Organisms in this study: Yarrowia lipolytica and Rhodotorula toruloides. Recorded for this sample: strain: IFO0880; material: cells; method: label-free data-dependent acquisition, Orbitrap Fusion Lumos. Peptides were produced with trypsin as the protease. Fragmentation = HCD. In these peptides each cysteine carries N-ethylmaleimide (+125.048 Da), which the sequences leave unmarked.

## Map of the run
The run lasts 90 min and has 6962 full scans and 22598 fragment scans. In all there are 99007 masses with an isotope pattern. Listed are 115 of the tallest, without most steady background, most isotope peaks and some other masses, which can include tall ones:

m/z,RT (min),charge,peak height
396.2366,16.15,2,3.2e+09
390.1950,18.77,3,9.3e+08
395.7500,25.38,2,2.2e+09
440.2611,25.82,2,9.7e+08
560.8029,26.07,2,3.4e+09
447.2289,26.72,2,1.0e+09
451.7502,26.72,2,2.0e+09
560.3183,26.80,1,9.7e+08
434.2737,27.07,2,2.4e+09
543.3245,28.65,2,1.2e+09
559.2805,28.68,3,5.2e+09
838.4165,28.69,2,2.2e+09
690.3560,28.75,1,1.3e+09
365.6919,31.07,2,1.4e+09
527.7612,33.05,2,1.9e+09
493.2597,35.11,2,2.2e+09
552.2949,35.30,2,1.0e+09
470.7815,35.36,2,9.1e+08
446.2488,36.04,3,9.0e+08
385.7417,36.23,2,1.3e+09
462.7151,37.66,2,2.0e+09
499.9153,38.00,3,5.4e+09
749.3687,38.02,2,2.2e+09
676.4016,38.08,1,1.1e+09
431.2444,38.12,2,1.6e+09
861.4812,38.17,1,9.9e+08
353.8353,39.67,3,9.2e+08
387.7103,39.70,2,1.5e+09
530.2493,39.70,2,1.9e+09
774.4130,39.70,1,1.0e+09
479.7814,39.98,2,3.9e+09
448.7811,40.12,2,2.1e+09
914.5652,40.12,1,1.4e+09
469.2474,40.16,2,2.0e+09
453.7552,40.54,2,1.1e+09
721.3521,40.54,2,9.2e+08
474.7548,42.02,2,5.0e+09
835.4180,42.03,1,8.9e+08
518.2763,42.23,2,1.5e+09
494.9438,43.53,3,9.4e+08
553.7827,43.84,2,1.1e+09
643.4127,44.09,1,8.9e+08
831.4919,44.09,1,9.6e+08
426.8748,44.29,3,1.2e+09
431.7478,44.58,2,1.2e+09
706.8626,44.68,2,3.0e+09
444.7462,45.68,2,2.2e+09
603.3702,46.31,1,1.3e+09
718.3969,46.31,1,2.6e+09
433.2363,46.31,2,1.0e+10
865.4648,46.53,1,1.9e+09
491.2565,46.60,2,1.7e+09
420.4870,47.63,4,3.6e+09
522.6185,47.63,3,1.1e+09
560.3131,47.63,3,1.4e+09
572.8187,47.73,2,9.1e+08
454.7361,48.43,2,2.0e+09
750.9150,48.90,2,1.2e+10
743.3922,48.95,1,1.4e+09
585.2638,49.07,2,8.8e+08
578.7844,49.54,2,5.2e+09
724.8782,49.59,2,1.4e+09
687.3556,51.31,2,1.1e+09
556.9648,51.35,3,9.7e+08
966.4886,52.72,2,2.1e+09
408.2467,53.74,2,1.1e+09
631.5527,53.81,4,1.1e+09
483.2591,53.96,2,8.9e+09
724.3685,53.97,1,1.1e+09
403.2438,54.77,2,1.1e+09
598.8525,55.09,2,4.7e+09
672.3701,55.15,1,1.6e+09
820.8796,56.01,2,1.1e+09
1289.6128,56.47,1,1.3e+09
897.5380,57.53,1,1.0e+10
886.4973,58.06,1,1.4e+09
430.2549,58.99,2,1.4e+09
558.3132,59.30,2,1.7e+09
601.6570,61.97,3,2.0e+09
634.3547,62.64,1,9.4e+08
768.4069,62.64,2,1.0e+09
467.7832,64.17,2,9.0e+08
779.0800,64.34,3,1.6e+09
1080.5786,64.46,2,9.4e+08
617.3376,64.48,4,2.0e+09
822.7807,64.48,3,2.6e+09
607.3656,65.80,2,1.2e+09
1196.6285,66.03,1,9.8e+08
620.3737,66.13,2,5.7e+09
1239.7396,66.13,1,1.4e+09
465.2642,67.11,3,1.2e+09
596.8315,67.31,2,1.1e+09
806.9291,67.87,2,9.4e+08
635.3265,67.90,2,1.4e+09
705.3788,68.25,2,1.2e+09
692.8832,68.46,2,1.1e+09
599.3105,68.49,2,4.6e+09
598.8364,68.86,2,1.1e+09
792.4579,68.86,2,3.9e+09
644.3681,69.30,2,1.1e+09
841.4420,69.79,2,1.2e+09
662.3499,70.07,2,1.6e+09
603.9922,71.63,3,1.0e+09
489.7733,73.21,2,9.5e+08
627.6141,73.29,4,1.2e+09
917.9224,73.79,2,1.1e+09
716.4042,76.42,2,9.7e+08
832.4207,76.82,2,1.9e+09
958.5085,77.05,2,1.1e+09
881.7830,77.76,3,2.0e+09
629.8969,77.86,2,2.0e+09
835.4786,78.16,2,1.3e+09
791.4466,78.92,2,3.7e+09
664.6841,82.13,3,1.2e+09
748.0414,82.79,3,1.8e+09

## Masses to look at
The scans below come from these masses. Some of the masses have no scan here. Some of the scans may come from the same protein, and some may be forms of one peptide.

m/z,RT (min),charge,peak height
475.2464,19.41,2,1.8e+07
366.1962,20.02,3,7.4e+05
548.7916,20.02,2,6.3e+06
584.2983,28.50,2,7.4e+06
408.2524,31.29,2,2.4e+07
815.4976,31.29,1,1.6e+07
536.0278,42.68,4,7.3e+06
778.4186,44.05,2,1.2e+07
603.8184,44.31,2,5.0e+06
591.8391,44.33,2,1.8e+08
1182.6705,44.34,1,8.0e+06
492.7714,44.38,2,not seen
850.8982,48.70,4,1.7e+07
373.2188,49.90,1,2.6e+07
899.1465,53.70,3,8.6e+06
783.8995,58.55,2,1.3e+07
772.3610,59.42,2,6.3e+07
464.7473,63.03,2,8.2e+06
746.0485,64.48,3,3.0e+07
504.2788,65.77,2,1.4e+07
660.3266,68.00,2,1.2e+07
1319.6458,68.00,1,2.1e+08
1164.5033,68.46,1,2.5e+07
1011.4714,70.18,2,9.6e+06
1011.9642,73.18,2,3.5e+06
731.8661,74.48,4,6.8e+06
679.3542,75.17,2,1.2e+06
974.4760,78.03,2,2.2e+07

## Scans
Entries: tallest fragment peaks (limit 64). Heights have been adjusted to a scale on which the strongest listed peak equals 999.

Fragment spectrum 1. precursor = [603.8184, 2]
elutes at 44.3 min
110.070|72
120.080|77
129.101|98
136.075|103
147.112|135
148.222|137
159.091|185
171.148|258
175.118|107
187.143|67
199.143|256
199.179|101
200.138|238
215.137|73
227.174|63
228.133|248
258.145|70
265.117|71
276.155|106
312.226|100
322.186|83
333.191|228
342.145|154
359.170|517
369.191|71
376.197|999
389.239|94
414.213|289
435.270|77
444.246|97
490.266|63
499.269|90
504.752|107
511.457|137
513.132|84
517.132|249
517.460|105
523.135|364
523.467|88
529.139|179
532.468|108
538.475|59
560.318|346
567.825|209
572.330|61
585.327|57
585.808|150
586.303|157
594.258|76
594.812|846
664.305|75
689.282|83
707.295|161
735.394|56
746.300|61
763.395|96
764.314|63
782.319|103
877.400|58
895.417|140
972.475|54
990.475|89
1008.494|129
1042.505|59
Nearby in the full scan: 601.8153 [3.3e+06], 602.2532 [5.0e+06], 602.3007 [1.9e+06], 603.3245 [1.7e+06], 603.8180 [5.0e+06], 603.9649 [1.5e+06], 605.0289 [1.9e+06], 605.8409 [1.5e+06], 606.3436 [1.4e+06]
Putative peptide: VVILGEQPAEK and an aluminium ion in place of three protons (+23.958 Da), position not fixed by the fragments
ID confidence: highly likely, 90%
Runners-up: none close
From: Nascent polypeptide-associated complex subunit alpha-like UBA domain-containing protein (AAT19DRAFT_15601, A0A2T0A7P1)
Labelled peaks:
594.812  prec-H2O(2+)
171.148  a2
199.143  b2
707.295  y6-H2O
895.417  y8
147.112  y1
1008.494  y9
504.752  y9(2+)
276.155  y2
782.319  y7
312.226  b3
129.101  y1-H2O
444.246  y4
763.395  b7
990.475  y9-H2O
258.145  y2-H2O
764.314  y7-H2O
1042.505  b10-H2O
877.400  y8-H2O
735.394  a7

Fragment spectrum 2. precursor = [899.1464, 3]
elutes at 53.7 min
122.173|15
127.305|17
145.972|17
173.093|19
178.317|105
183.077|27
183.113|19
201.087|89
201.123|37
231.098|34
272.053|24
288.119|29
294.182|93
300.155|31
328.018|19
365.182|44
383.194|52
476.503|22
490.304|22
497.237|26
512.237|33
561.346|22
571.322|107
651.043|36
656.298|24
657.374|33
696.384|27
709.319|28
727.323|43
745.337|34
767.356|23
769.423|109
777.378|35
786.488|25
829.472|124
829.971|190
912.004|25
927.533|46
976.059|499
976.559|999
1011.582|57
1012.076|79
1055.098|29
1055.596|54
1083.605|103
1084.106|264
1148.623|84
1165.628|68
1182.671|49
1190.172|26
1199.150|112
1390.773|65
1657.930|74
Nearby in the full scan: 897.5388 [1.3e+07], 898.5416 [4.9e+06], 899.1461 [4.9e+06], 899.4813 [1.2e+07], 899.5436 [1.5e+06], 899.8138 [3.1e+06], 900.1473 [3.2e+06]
Putative peptide: EAVTEGSAPPVPVAPKPEAVPTPAQQK
ID confidence: highly likely, 90%
Runners-up: none close
From: histidine--tRNA ligase (AAT19DRAFT_8575, A0A2T0AHM0)
Labelled peaks:
976.559  y19(2+) 13C
976.059  y19(2+)
829.971  y16(2+) 13C
829.472  y16(2+)
769.423  y7
571.322  y5
1083.605  y22(2+)
294.182  internal-PPV
201.087  b2
1012.076  y20(2+) 13C
1657.930  y16
1165.628  y11
1390.773  y13
1011.582  y20(2+)
1055.596  y21(2+) 13C
383.194  b4-H2O
927.533  y18(2+)
727.323  b8-H2O
745.337  b8
512.237  b5-H2O
300.155  b3
288.119  internal-TEG
1055.098  y21(2+)
183.077  b2-H2O
656.298  b7-H2O
490.304  internal-PPVPV
561.346  internal-PPVPVA
173.093  a2

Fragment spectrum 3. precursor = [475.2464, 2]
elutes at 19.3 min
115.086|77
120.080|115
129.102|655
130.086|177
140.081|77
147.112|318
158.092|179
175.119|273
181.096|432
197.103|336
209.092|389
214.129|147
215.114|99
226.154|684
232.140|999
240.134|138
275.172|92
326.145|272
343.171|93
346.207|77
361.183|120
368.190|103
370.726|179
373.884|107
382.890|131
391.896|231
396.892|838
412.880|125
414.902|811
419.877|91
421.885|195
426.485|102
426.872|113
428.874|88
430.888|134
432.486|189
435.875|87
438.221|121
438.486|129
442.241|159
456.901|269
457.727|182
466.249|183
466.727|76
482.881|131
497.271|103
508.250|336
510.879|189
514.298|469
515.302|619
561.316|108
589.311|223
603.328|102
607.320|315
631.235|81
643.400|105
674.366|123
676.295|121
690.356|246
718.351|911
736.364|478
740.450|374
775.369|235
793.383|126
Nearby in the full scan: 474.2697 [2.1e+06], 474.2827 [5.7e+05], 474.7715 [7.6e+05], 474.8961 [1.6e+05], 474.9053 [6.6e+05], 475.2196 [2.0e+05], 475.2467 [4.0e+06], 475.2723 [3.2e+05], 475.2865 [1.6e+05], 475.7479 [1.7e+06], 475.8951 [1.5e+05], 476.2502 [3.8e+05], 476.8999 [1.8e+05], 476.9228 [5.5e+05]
Putative peptide: GREVFEGR
ID confidence: highly likely, 95%
Runners-up: none close
From: malate synthase (Rt10032_c12g4845, A0A511KKB6)
Labelled peaks:
232.140  y2
718.351  b6
736.364  y6
197.103  b2-NH3
508.250  y4
607.320  y5
175.119  y1
326.145  b3-NH3
690.356  a6
775.369  b7
589.311  b5
158.092  y1-NH3
442.241  b4
214.129  b2
438.221  y7-NH3(2+)
361.183  y3
120.080  Imm-F
561.316  a5
215.114  y2-NH3
343.171  b3
466.727  prec-NH3(2+)

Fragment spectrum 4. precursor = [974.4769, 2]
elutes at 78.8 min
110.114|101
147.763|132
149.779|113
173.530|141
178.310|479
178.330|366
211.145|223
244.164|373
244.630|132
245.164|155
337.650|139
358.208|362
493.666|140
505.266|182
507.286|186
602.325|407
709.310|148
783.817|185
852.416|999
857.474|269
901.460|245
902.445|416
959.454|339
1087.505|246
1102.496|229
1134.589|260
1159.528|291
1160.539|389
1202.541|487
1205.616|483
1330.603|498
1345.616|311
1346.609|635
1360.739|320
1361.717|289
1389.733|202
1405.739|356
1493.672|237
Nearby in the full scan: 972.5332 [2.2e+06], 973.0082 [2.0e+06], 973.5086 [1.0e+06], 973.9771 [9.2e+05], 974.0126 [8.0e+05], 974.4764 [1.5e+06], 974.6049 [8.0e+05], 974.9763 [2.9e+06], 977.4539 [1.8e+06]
Putative peptide: LIYDLQDQGGELCSLR
ID confidence: highly likely, 90%
Runners-up: none close
From: histidine--tRNA ligase (AAT19DRAFT_8575, A0A2T0AHM0)
Labelled peaks:
1330.603  y11
1202.541  y10
902.445  y7
358.208  y3-NH3
959.454  y8
1087.505  y9
505.266  b4

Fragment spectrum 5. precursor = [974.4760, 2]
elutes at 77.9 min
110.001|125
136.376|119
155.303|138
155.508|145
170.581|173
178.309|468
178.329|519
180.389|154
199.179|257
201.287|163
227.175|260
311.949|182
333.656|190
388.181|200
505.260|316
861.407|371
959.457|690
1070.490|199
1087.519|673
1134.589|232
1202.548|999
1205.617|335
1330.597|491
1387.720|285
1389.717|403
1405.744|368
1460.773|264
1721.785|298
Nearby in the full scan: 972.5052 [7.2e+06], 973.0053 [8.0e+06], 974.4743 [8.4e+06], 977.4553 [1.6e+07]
Same precursor as scan 4. Recurring here: scan 4's b4, y8, y9, y10 and y11.
Putative peptide: LIYDLQDQGGELCSLR
ID confidence: highly likely, 90%
Runners-up: none close
From: histidine--tRNA ligase (AAT19DRAFT_8575, A0A2T0AHM0)
Labelled peaks:
1202.548  y10
959.457  y8
1087.519  y9
1330.597  y11
861.407  y14(2+)
505.260  b4
1721.785  y14
227.175  b2
199.179  a2
1070.490  y9-NH3

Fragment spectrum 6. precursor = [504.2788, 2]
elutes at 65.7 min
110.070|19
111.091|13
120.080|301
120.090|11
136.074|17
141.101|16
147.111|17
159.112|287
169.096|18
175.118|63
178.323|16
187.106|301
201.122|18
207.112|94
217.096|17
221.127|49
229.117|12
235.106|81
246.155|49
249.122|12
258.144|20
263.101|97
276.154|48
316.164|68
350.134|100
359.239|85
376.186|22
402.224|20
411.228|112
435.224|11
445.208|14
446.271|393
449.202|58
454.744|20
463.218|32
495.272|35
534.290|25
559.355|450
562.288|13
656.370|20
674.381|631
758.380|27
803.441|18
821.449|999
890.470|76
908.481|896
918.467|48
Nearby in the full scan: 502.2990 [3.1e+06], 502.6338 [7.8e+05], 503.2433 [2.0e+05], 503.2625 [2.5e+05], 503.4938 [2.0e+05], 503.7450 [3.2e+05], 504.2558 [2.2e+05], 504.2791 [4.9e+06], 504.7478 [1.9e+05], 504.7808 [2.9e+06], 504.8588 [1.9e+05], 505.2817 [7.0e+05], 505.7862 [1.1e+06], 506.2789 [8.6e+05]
Putative peptide: VSFDLSLAR
ID confidence: almost certain, 99%
Runners-up: none close
From: histidine--tRNA ligase (AAT19DRAFT_8575, A0A2T0AHM0)
Labelled peaks:
821.449  y7
908.481  y8
674.381  y6
559.355  y5
446.271  y4
120.080  Imm-F
187.106  b2
159.112  a2
411.228  y7(2+)
350.134  internal-SFD
263.101  internal-FD
207.112  internal-SF-CO
359.239  y3
235.106  internal-SF
890.470  y8-H2O
316.164  b3-H2O
175.118  y1
449.202  b4
246.155  y2
495.272  prec-H2O(2+)
463.218  internal-SFDL
534.290  a5
376.186  internal-FDL
402.224  y7-H2O(2+)
454.744  y8(2+)
656.370  y6-H2O
169.096  b2-H2O
803.441  y7-H2O
201.122  internal-LS
217.096  internal-SF-H2O
562.288  b5
229.117  internal-DL

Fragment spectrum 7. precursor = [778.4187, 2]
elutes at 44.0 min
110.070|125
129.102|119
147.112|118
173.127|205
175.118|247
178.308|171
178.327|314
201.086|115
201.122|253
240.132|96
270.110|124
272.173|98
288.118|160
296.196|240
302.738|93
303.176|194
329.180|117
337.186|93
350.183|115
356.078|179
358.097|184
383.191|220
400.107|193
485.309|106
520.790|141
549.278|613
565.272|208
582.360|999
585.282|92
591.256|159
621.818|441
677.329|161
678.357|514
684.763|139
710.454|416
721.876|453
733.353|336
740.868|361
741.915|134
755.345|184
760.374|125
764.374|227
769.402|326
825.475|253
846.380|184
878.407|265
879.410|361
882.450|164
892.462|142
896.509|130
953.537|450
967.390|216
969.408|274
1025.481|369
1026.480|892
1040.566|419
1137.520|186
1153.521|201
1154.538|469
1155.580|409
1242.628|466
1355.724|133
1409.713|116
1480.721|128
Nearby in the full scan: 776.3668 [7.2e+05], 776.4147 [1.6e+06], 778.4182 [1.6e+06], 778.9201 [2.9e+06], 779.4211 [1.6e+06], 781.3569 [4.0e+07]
Putative peptide: none found

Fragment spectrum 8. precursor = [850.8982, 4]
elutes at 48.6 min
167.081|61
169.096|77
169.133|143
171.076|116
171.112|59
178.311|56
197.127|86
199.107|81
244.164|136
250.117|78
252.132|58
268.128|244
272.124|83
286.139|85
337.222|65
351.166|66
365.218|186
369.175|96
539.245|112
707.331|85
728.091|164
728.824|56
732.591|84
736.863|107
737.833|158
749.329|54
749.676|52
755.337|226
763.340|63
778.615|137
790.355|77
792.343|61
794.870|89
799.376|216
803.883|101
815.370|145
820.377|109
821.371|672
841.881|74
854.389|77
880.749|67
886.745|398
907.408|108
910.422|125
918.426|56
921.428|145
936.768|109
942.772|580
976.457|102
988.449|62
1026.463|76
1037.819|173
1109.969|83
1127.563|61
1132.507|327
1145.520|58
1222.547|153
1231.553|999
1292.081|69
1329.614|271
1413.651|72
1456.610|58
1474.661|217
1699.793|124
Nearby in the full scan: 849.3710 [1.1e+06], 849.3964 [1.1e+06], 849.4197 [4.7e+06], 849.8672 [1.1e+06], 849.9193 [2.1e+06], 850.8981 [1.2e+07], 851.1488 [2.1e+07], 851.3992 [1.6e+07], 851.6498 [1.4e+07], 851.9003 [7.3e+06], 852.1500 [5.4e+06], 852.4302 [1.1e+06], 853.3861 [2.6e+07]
Putative peptide: unknown

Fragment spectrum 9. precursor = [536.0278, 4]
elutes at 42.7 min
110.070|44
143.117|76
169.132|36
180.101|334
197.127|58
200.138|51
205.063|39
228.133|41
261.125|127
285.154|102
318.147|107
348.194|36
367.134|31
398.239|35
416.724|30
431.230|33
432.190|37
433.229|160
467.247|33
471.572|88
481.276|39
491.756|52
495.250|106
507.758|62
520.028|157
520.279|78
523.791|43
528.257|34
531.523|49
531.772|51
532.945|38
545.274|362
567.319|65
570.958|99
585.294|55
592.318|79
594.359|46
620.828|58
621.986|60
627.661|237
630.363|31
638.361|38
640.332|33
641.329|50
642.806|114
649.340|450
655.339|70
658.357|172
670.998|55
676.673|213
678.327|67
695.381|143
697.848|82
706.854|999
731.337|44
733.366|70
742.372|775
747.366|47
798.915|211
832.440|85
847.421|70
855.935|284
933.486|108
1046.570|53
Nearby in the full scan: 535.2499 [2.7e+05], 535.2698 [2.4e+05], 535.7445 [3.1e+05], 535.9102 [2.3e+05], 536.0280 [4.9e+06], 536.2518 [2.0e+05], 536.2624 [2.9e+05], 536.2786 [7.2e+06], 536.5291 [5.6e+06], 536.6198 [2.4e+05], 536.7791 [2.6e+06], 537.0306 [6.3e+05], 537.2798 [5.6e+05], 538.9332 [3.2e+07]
Putative peptide: IM(+15.99)GLNLADGGHLTHGAYTRK
ID confidence: almost certain, 99%
Runners-up: none close
From: glycine hydroxymethyltransferase (FGENESH: predicted gene_10.321, A0A0K3CKY5)
Labelled peaks:
706.854  y13(2+)
742.372  y14(2+)
649.340  y12(2+)
545.274  b5
855.935  y16(2+)
627.661  y18(3+)
676.673  y19(3+)
798.915  y15(2+)
658.357  b6
433.229  y12(3+)
520.028  prec-CH4SO(4+)
695.381  y6
261.125  b2
933.486  y8
318.147  b3
495.250  y14(3+)
285.154  internal-GLN
570.958  y16(3+)
471.572  y13(3+)
832.440  y7
697.848  y13-H2O(2+)
592.318  y10(2+)
520.279  prec-CH4SO(4+) 13C
847.421  y16-NH3(2+)
733.366  y14-H2O(2+)
567.319  y4
507.758  y19(4+)
197.127  b2-CH4SO
620.828  y11(2+)
1046.570  y9
200.138  internal-LN-CO
531.772  prec-NH3(4+)
641.329  b6-NH3
531.523  prec-H2O(4+)
594.359  b6-CH4SO
110.070  Imm-H
523.791  y9(2+)
228.133  internal-LN
205.063  internal-M(+15.99)G
481.276  b5-CH4SO
532.945  y15(3+)
638.361  y5
432.190  internal-M(+15.99)GLN
348.194  y6(2+)
398.239  internal-GLNL
467.247  y8(2+)
431.230  b4
640.332  y12-H2O(2+)
367.134  internal-DGGH
630.363  a6
416.724  y7(2+)

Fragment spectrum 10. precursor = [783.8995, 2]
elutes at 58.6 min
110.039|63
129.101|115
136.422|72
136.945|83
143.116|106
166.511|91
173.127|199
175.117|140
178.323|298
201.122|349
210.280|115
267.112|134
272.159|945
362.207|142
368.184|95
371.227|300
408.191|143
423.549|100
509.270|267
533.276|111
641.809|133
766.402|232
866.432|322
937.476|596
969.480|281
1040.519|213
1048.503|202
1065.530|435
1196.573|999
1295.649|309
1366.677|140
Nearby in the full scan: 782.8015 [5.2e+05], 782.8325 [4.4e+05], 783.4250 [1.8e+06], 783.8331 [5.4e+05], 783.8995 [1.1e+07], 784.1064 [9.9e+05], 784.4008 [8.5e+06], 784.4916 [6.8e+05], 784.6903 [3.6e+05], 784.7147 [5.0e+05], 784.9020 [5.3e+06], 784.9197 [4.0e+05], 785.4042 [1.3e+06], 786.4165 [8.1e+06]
Putative peptide: SLAVMQANGSVFTNK
ID confidence: almost certain, 99%
Runners-up: none close
From: glycine hydroxymethyltransferase (FGENESH: predicted gene_10.321, A0A0K3CKY5)
Labelled peaks:
1196.573  y11
272.159  b3
937.476  y9
1065.530  y10
201.122  b2
866.432  y8
1295.649  y12
371.227  b4
509.270  y4
1040.519  b11-H2O
1048.503  y10-NH3
173.127  a2
362.207  y3
1366.677  y13
129.101  y1-H2O
533.276  y10(2+)
368.184  y7-NH3(2+)

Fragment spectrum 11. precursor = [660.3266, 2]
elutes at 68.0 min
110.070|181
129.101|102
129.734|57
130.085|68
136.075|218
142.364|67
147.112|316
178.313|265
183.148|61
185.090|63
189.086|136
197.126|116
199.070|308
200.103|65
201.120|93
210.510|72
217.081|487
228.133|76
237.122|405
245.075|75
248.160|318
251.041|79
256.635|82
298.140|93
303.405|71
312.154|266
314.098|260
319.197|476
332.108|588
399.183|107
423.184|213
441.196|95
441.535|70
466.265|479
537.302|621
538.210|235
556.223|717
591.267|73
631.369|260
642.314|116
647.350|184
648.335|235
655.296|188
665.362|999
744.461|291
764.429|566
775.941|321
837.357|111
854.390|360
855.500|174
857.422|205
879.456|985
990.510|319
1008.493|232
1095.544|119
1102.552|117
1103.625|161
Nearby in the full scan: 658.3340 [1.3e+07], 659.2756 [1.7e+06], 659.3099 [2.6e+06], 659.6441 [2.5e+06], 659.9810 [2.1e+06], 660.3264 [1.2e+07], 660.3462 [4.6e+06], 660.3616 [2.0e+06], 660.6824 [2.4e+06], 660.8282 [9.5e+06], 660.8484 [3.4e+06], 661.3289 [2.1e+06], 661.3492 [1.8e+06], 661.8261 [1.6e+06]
Putative peptide: (-17.03)-QLSEDVQAFATK
ID confidence: almost certain, 99%
Runners-up: none close
From: glycine hydroxymethyltransferase (FGENESH: predicted gene_10.321, A0A0K3CKY5)
Labelled peaks:
665.362  y6
879.456  y8
556.223  b5
537.302  y5
332.108  internal-SED
764.429  y7
217.081  internal-SE
466.265  y4
319.197  y3
854.390  b8
248.160  y2
147.112  y1
199.070  internal-SE-H2O
312.154  b3
314.098  internal-SED-H2O
648.335  y6-NH3
538.210  b5-H2O
1008.493  y9
423.184  b4-H2O
655.296  b6
647.350  y6-H2O
189.086  internal-SE-CO
197.126  a2
837.357  b8-NH3
129.101  y1-H2O
441.196  b4
228.133  internal-VQ
245.075  internal-ED
130.085  y1-NH3
200.103  internal-QA

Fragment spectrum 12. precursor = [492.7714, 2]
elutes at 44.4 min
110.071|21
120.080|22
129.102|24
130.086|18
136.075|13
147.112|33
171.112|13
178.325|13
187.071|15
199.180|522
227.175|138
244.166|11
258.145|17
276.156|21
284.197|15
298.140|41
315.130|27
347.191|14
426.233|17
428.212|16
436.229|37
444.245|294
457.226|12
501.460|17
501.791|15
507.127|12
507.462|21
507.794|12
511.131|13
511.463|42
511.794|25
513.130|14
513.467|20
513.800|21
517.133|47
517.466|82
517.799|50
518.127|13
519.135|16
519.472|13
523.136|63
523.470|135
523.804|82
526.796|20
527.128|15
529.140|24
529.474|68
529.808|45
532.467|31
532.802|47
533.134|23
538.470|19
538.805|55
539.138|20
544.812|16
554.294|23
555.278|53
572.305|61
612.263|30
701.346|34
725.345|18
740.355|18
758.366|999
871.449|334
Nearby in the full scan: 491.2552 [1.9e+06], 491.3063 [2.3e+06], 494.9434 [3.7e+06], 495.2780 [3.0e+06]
Against scan 1, the neutral mass is about 222.09 Da lighter. The peaks in common include scan 1's y1, y2 and y4.
Putative peptide: ILGEQPAEK
ID confidence: almost certain, 99%
Runners-up: none close
From: Nascent polypeptide-associated complex subunit alpha-like UBA domain-containing protein (AAT19DRAFT_15601, A0A2T0A7P1)
Labelled peaks:
758.366  y7
199.180  a2
871.449  y8
444.245  y4
227.175  b2
572.305  y5
555.278  y5-NH3
298.140  internal-PAE
436.229  y8(2+)
701.346  y6
147.112  y1
315.130  internal-GEQ
129.102  y1-H2O
554.294  y5-H2O
276.156  y2
740.355  y7-H2O
130.086  y1-NH3
426.233  y4-H2O
258.145  y2-H2O
428.212  internal-LGEQ
284.197  b3
187.071  internal-GE
347.191  y3
171.112  internal-LG

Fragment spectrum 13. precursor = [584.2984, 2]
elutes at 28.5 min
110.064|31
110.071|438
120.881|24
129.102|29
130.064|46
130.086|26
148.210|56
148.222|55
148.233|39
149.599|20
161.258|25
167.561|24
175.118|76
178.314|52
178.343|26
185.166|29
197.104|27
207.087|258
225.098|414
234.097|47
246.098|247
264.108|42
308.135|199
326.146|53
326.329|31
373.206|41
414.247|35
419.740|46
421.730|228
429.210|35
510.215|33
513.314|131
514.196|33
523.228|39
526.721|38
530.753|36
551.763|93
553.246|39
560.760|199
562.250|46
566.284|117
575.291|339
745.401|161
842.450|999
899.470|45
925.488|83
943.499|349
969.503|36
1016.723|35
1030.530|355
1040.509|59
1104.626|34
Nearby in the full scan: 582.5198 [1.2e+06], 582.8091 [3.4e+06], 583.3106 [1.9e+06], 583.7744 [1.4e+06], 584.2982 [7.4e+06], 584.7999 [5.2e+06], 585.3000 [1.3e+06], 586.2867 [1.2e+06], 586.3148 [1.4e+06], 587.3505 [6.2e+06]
Putative peptide: HSTPPFSPAAR
ID confidence: almost certain, 99%
Runners-up: none close
From: tRNA-specific adenosine deaminase 1 (FGENESH: predicted gene_9.63, A0A0K3CNV2)
Labelled peaks:
842.450  y8
110.071  Imm-H
225.098  b2
1030.530  y10
943.499  y9
575.291  prec-H2O(2+)
207.087  b2-H2O
421.730  y8(2+)
308.135  b3-H2O
745.401  y7
925.488  y9-H2O
175.118  y1
326.146  b3
373.206  y7(2+)
414.247  y4
429.210  internal-PPFS
197.104  a2

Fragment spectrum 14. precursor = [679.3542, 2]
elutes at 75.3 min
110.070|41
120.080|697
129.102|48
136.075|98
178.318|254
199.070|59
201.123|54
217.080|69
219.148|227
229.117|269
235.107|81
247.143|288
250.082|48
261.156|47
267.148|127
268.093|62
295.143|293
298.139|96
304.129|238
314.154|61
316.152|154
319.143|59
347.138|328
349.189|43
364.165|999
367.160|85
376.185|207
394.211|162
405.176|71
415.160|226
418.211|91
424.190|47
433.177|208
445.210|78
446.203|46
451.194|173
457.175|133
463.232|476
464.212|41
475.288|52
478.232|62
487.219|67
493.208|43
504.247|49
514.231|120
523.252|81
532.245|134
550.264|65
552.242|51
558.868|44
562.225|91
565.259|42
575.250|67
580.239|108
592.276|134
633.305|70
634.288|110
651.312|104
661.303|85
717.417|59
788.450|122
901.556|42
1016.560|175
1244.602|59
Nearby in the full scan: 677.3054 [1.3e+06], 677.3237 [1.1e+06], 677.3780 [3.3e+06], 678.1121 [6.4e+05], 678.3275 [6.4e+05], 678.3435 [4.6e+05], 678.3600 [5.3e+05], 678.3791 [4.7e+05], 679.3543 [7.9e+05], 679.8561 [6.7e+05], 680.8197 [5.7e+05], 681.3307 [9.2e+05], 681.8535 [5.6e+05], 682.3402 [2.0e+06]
Putative peptide: LCDLAEITLNK
ID confidence: highly likely, 90%
Runners-up: none close
From: glycine hydroxymethyltransferase (FGENESH: predicted gene_10.321, A0A0K3CKY5)
Labelled peaks:
1016.560  y9
457.175  b3
788.450  y7
314.154  a2
717.417  y6
475.288  y4
552.242  b4-H2O
129.102  y1-H2O
261.156  y2

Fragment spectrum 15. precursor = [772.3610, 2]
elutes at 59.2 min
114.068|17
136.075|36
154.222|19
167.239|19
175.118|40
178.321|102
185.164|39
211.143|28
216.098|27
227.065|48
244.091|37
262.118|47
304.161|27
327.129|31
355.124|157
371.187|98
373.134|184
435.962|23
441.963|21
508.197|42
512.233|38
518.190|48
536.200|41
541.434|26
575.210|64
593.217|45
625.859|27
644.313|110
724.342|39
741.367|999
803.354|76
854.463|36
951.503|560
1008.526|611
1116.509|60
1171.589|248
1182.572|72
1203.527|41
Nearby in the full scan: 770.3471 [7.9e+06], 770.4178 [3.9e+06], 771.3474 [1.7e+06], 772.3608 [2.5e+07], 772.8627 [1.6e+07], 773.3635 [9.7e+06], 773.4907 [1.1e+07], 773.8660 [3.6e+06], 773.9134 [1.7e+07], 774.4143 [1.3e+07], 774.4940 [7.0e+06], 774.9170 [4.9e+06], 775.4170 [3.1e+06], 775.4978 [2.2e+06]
Putative peptide: EDQYGPLPPGWER
ID confidence: almost certain, 99%
Runners-up: none close
From: E3 ubiquitin-protein ligase (Rt10032_c08g3629, A0A511KGY4)
Labelled peaks:
741.367  y6
1008.526  y9
951.503  y8
1171.589  y10
373.134  b3
355.124  b3-H2O
644.313  y5
371.187  y6(2+)
803.354  b7
575.210  b5-H2O
518.190  b4-H2O
227.065  b2-H2O
593.217  b5
536.200  b4
175.118  y1
724.342  y6-NH3
244.091  internal-DQ
136.075  Imm-Y
211.143  internal-PL
216.098  internal-DQ-CO
304.161  y2

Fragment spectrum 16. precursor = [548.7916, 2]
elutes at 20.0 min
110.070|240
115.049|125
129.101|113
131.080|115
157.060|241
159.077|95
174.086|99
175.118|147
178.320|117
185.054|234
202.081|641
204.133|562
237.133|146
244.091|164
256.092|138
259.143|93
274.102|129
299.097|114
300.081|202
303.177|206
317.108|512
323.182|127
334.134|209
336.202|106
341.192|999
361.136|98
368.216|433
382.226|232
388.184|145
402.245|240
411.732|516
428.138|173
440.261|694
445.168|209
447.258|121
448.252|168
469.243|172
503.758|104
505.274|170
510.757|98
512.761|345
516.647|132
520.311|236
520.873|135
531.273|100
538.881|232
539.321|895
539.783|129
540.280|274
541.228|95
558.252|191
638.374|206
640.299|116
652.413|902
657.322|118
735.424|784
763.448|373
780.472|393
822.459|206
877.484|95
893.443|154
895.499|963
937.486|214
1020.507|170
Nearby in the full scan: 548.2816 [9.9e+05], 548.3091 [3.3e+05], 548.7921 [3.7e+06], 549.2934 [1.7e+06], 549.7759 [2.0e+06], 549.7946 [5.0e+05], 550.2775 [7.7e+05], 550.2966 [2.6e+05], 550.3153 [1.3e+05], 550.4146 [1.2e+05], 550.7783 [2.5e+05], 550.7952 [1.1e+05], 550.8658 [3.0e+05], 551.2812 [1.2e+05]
Putative peptide: SNDQLVVHGK
ID confidence: almost certain, 99%
Runners-up: none close
From: E3 ubiquitin-protein ligase (Rt10032_c08g3629, A0A511KGY4)
Labelled peaks:
341.192  y3
895.499  y8
652.413  y6
440.261  y4
202.081  b2
204.133  y2
317.108  b3
780.472  y7
763.448  y7-NH3
540.280  prec-NH3(2+)
110.070  Imm-H
185.054  b2-NH3
382.226  y7-NH3(2+)
445.168  b4
300.081  b3-NH3
558.252  b5
428.138  b4-NH3
505.274  y9(2+)
448.252  y8(2+)
244.091  internal-DQ
893.443  b8
237.133  internal-VH
539.783  prec-H2O(2+)
323.182  y3-H2O
657.322  b6
640.299  b6-NH3
299.097  b3-H2O
129.101  y1-H2O
336.202  internal-VVH
174.086  a2
877.484  y8-H2O
541.228  b5-NH3

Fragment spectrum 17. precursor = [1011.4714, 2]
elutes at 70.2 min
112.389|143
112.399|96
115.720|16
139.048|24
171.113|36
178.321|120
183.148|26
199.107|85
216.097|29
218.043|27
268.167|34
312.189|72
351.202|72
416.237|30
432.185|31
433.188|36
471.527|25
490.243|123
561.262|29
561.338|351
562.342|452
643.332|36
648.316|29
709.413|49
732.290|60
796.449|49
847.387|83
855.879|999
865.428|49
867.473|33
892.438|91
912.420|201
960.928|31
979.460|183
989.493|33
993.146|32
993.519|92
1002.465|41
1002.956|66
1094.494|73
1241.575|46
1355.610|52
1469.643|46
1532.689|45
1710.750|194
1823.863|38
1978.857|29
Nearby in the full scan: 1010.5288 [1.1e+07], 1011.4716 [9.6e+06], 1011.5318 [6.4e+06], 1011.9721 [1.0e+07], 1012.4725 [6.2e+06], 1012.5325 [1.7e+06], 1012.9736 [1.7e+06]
Putative peptide: TPLPGSNGGFDSPFSAPMSR
ID confidence: almost certain, 99%
Runners-up: none close
From: RNA helicase (FGENESH: predicted gene_6.329, A0A0K3CK05)
Labelled peaks:
855.879  y17(2+)
912.420  y18(2+)
1710.750  y17
979.460  y9
490.243  y4
892.438  y8
199.107  b2
1094.494  y10
312.189  b3
1002.956  prec-NH3(2+)
1355.610  y13
1241.575  y11
1469.643  y14
1532.689  b16
1002.465  prec-H2O(2+)
1823.863  y18
171.113  a2
268.167  internal-LPG
648.316  y6

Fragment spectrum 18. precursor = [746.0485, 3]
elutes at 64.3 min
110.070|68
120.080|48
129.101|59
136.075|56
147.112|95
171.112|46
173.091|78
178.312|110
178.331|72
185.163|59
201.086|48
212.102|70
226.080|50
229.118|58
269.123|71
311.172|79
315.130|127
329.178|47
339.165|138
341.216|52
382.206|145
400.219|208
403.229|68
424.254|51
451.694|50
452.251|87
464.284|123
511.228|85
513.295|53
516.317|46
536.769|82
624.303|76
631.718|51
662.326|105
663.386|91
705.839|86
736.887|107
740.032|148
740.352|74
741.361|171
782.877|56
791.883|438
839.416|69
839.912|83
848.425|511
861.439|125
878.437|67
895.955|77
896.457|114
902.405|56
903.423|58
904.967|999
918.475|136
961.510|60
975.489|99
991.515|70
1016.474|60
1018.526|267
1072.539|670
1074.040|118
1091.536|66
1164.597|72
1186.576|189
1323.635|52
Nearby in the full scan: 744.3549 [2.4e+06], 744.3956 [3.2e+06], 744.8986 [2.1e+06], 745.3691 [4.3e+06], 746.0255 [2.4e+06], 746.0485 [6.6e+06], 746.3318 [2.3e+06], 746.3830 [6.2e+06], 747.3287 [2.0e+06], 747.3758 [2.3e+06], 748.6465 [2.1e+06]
Putative peptide: no confident match

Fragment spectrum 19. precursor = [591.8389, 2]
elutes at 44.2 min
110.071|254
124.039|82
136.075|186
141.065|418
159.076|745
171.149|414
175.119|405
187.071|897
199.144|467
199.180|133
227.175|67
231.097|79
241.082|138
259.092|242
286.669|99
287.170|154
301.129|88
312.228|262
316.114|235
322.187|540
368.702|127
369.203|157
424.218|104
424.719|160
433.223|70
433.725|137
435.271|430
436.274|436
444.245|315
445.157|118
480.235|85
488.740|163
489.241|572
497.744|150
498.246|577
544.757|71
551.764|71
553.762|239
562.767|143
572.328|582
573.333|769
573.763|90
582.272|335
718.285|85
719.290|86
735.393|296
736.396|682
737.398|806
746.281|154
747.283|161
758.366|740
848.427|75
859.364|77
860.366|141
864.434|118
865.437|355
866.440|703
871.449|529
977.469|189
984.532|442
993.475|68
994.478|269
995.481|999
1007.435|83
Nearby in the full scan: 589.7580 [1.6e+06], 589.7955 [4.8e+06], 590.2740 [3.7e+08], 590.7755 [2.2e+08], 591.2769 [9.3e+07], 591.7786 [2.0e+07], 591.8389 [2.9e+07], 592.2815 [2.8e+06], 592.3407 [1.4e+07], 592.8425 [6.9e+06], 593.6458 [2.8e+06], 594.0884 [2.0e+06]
Relative to scan 1, the neutral mass is about 23.96 Da lighter. Recurring here: scan 1's b2, b3 and y4. Shifted by that mass: scan 1's y7 to 758.366, y8 to 871.449, y9 to 984.532.
Putative peptide: VVILGEQPAEK
ID confidence: highly likely, 90%
Runners-up: none close
From: Nascent polypeptide-associated complex subunit alpha-like UBA domain-containing protein (AAT19DRAFT_15601, A0A2T0A7P1)
Labelled peaks:
758.366  y7
871.449  y8
199.144  b2
984.532  y9
171.149  a2
444.245  y4
312.228  b3

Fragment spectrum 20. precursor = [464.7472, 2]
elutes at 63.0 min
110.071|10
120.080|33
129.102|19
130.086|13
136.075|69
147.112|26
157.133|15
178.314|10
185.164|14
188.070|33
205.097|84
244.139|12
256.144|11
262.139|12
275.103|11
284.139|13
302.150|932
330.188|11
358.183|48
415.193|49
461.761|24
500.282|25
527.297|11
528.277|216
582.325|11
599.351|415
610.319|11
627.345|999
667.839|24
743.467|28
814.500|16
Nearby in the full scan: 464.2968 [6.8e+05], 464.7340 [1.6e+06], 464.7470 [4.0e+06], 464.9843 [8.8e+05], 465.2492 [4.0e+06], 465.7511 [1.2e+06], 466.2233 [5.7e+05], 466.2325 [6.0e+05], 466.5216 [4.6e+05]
Putative peptide: REELVPW
ID confidence: highly likely, 95%
Runners-up: none close
From: histidine--tRNA ligase (AAT19DRAFT_8575, A0A2T0AHM0)
Labelled peaks:
627.345  b5
302.150  y2
599.351  a5
528.277  b4
205.097  y1
415.193  b3
500.282  a4
284.139  y2-H2O
610.319  b5-NH3

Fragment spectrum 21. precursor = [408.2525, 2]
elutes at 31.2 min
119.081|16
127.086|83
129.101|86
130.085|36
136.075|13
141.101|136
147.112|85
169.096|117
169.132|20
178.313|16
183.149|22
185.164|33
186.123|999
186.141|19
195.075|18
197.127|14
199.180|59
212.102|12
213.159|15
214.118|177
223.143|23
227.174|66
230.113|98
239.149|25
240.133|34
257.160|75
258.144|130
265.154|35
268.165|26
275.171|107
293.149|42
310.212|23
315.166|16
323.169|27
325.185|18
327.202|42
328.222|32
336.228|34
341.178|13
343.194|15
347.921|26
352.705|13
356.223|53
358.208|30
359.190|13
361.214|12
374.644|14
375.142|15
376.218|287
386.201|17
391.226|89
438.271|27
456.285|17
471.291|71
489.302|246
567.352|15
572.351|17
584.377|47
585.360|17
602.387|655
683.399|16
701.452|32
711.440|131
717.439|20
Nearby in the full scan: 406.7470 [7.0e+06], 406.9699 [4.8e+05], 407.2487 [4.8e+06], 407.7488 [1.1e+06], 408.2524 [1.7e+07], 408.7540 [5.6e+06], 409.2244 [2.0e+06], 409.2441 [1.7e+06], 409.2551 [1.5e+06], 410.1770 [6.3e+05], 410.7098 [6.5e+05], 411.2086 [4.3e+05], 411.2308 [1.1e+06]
Putative peptide: NVLLTQK
ID confidence: almost certain, 99%
Runners-up: none close
From: Large ribosomal subunit protein uL29m (FGENESH: predicted gene_14.229, A0A0K3CPB7)
Labelled peaks:
186.123  a2
602.387  y5
376.218  y3
489.302  y4
214.118  b2
258.144  y2-NH3
275.171  y2
230.113  internal-TQ
129.101  y1-H2O
147.112  y1
257.160  y2-H2O
471.291  y4-H2O
227.174  internal-LL
199.180  internal-LL-CO
584.377  y5-H2O
327.202  b3
130.085  y1-NH3
185.164  internal-VL-CO
328.222  internal-LLT
701.452  y6
358.208  y3-H2O
310.212  internal-LLT-H2O
325.185  internal-LTQ-H2O
585.360  y5-NH3
343.194  internal-LTQ
213.159  internal-VL
359.190  y3-NH3
212.102  internal-TQ-H2O

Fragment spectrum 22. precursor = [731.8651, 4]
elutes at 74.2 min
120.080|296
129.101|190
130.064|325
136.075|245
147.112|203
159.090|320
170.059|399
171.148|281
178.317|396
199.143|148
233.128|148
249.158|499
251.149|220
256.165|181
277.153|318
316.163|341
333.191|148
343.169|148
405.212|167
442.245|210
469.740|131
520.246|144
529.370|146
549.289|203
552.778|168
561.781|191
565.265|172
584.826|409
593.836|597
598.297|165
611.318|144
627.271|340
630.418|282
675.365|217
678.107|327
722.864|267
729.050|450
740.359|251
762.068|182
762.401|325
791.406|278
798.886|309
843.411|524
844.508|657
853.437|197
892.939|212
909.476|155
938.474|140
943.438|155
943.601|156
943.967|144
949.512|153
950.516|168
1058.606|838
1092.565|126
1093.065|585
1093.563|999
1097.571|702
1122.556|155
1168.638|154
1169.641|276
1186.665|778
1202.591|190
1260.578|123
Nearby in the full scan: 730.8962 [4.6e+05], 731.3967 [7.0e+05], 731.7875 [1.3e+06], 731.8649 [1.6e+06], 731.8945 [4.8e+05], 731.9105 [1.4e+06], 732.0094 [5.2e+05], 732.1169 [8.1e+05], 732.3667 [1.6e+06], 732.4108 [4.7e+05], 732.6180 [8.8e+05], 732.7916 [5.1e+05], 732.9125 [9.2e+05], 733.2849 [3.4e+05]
Putative peptide: DGANEQTTEEVMRLYQDVDVTGVLLK as its M+1 isotope
ID confidence: highly likely, 90%
Runners-up: none close
From: Vacuolar protein sorting-associated protein 35 (FGENESH: predicted gene_13.82, A0A0K3CT53)
Labelled peaks:
1058.606  y10
1186.665  y11
844.508  y8
593.836  y11(2+)
584.826  y11-H2O(2+)
630.418  y6
1169.641  y11-NH3
136.075  Imm-Y
675.365  y12(2+)
147.112  y1
129.101  y1-H2O
405.212  internal-LYQ
1168.638  y11-H2O
529.370  y5

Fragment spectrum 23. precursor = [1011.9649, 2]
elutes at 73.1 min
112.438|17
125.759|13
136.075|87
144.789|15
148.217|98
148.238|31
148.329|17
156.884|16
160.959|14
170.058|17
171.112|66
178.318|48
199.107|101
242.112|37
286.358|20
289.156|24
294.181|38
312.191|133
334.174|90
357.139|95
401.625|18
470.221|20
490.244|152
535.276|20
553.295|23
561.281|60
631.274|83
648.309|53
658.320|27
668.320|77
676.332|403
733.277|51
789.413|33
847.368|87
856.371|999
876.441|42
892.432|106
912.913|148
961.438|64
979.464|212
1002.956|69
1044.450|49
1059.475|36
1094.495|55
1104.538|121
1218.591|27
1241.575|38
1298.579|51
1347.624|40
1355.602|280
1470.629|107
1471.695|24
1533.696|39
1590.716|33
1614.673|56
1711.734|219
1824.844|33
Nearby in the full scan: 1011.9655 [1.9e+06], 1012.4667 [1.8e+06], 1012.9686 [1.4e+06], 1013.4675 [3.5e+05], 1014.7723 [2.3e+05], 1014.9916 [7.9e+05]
Against scan 17, the neutral mass is about 0.99 Da heavier. Recurring here: scan 17's b2, b3, y4, y6, y8, y9, y10 and y13. Moved by the same mass, divided by the ion's charge: scan 17's b16 to 1533.696, y14 to 1470.629, y17 to 1711.734, y17(2+) to 856.371, y18(2+) to 912.913.
Putative peptide: TPLPGSN(+0.98)GGFDSPFSAPMSR
ID confidence: almost certain, 99%
Runners-up: none close
From: RNA helicase (FGENESH: predicted gene_6.329, A0A0K3CK05)
Labelled peaks:
856.371  y17(2+)
1355.602  y13
1711.734  y17
979.464  y9
490.244  y4
912.913  y18(2+)
312.191  b3
1470.629  y14
892.432  y8
199.107  b2
357.139  internal-PGSN(+0.98)
847.368  y17-H2O(2+)
668.320  b7
1002.956  prec-H2O(2+)
171.112  a2
961.438  y19(2+)
561.281  y5
1614.673  y16
1094.495  y10
648.309  y6
1298.579  y12
1533.696  b16
294.181  b3-H2O
242.112  internal-PGS
553.295  b6

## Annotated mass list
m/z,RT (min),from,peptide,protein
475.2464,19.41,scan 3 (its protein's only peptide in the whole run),GREVFEGR,malate synthase (A0A511KKB6) (rests on one peptide)
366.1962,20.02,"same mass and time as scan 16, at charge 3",SNDQLVVHGK,E3 ubiquitin-protein ligase (A0A511KGY4)
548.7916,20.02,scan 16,SNDQLVVHGK,E3 ubiquitin-protein ligase (A0A511KGY4)
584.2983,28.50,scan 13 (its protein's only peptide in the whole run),HSTPPFSPAAR,tRNA-specific adenosine deaminase 1 (A0A0K3CNV2) (rests on one peptide)
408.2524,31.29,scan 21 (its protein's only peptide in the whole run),NVLLTQK,Large ribosomal subunit protein uL29m (A0A0K3CPB7) (rests on one peptide)
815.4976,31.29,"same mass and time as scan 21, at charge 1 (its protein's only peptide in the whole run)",NVLLTQK,Large ribosomal subunit protein uL29m (A0A0K3CPB7) (rests on one peptide)
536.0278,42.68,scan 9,IM(+15.99)GLNLADGGHLTHGAYTRK,glycine hydroxymethyltransferase (A0A0K3CKY5)
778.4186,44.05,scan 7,unlabelled,-
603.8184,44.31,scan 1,"VVILGEQPAEK and an aluminium ion in place of three protons (+23.958 Da), position not fixed by the fragments",Nascent polypeptide-associated complex subunit alpha-like UBA domain-containing protein (A0A2T0A7P1)
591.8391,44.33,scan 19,VVILGEQPAEK,Nascent polypeptide-associated complex subunit alpha-like UBA domain-containing protein (A0A2T0A7P1)
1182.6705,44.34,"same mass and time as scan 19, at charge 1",VVILGEQPAEK,Nascent polypeptide-associated complex subunit alpha-like UBA domain-containing protein (A0A2T0A7P1)
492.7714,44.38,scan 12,ILGEQPAEK,Nascent polypeptide-associated complex subunit alpha-like UBA domain-containing protein (A0A2T0A7P1)
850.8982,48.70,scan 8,unlabelled,-
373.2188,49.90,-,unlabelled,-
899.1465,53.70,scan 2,EAVTEGSAPPVPVAPKPEAVPTPAQQK,histidine--tRNA ligase (A0A2T0AHM0)
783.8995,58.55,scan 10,SLAVMQANGSVFTNK,glycine hydroxymethyltransferase (A0A0K3CKY5)
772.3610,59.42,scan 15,EDQYGPLPPGWER,E3 ubiquitin-protein ligase (A0A511KGY4)
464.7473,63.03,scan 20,REELVPW,histidine--tRNA ligase (A0A2T0AHM0)
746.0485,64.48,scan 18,unlabelled,-
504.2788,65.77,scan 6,VSFDLSLAR,histidine--tRNA ligase (A0A2T0AHM0)
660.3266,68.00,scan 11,(-17.03)-QLSEDVQAFATK,glycine hydroxymethyltransferase (A0A0K3CKY5)
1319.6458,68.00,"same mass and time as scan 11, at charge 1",(-17.03)-QLSEDVQAFATK,glycine hydroxymethyltransferase (A0A0K3CKY5)
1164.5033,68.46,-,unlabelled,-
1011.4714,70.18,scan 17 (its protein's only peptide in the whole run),TPLPGSNGGFDSPFSAPMSR,RNA helicase (A0A0K3CK05) (rests on one peptide)
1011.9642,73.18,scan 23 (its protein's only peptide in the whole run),TPLPGSN(+0.98)GGFDSPFSAPMSR,RNA helicase (A0A0K3CK05) (rests on one peptide)
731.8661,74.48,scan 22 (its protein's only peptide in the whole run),DGANEQTTEEVMRLYQDVDVTGVLLK as its M+1 isotope,Vacuolar protein sorting-associated protein 35 (A0A0K3CT53) (rests on one peptide)
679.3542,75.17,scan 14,LCDLAEITLNK,glycine hydroxymethyltransferase (A0A0K3CKY5)
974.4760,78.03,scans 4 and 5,LIYDLQDQGGELCSLR,histidine--tRNA ligase (A0A2T0AHM0)

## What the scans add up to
- Scans 1, 12 and 19: 2 peptides of Nascent polypeptide-associated complex subunit alpha-like UBA domain-containing protein (AAT19DRAFT_15601, A0A2T0A7P1). These scans cover residues 89-99 of its 177 residues.
- Scans 2, 4, 5, 6 and 20: 4 peptides of histidine--tRNA ligase (AAT19DRAFT_8575, A0A2T0AHM0). These scans cover residues 146-161, 353-361, 372-398 and 568-574 of its 582 residues.
- Scans 9, 10, 11 and 14: 4 peptides of glycine hydroxymethyltransferase (FGENESH: predicted gene_10.321, A0A0K3CKY5). These scans cover residues 50-64, 130-149, 357-367 and 444-455 of its 471 residues.
- Scans 15 and 16: 2 peptides of E3 ubiquitin-protein ligase (Rt10032_c08g3629, A0A511KGY4). These scans cover residues 122-131 and 231-243 of its 827 residues.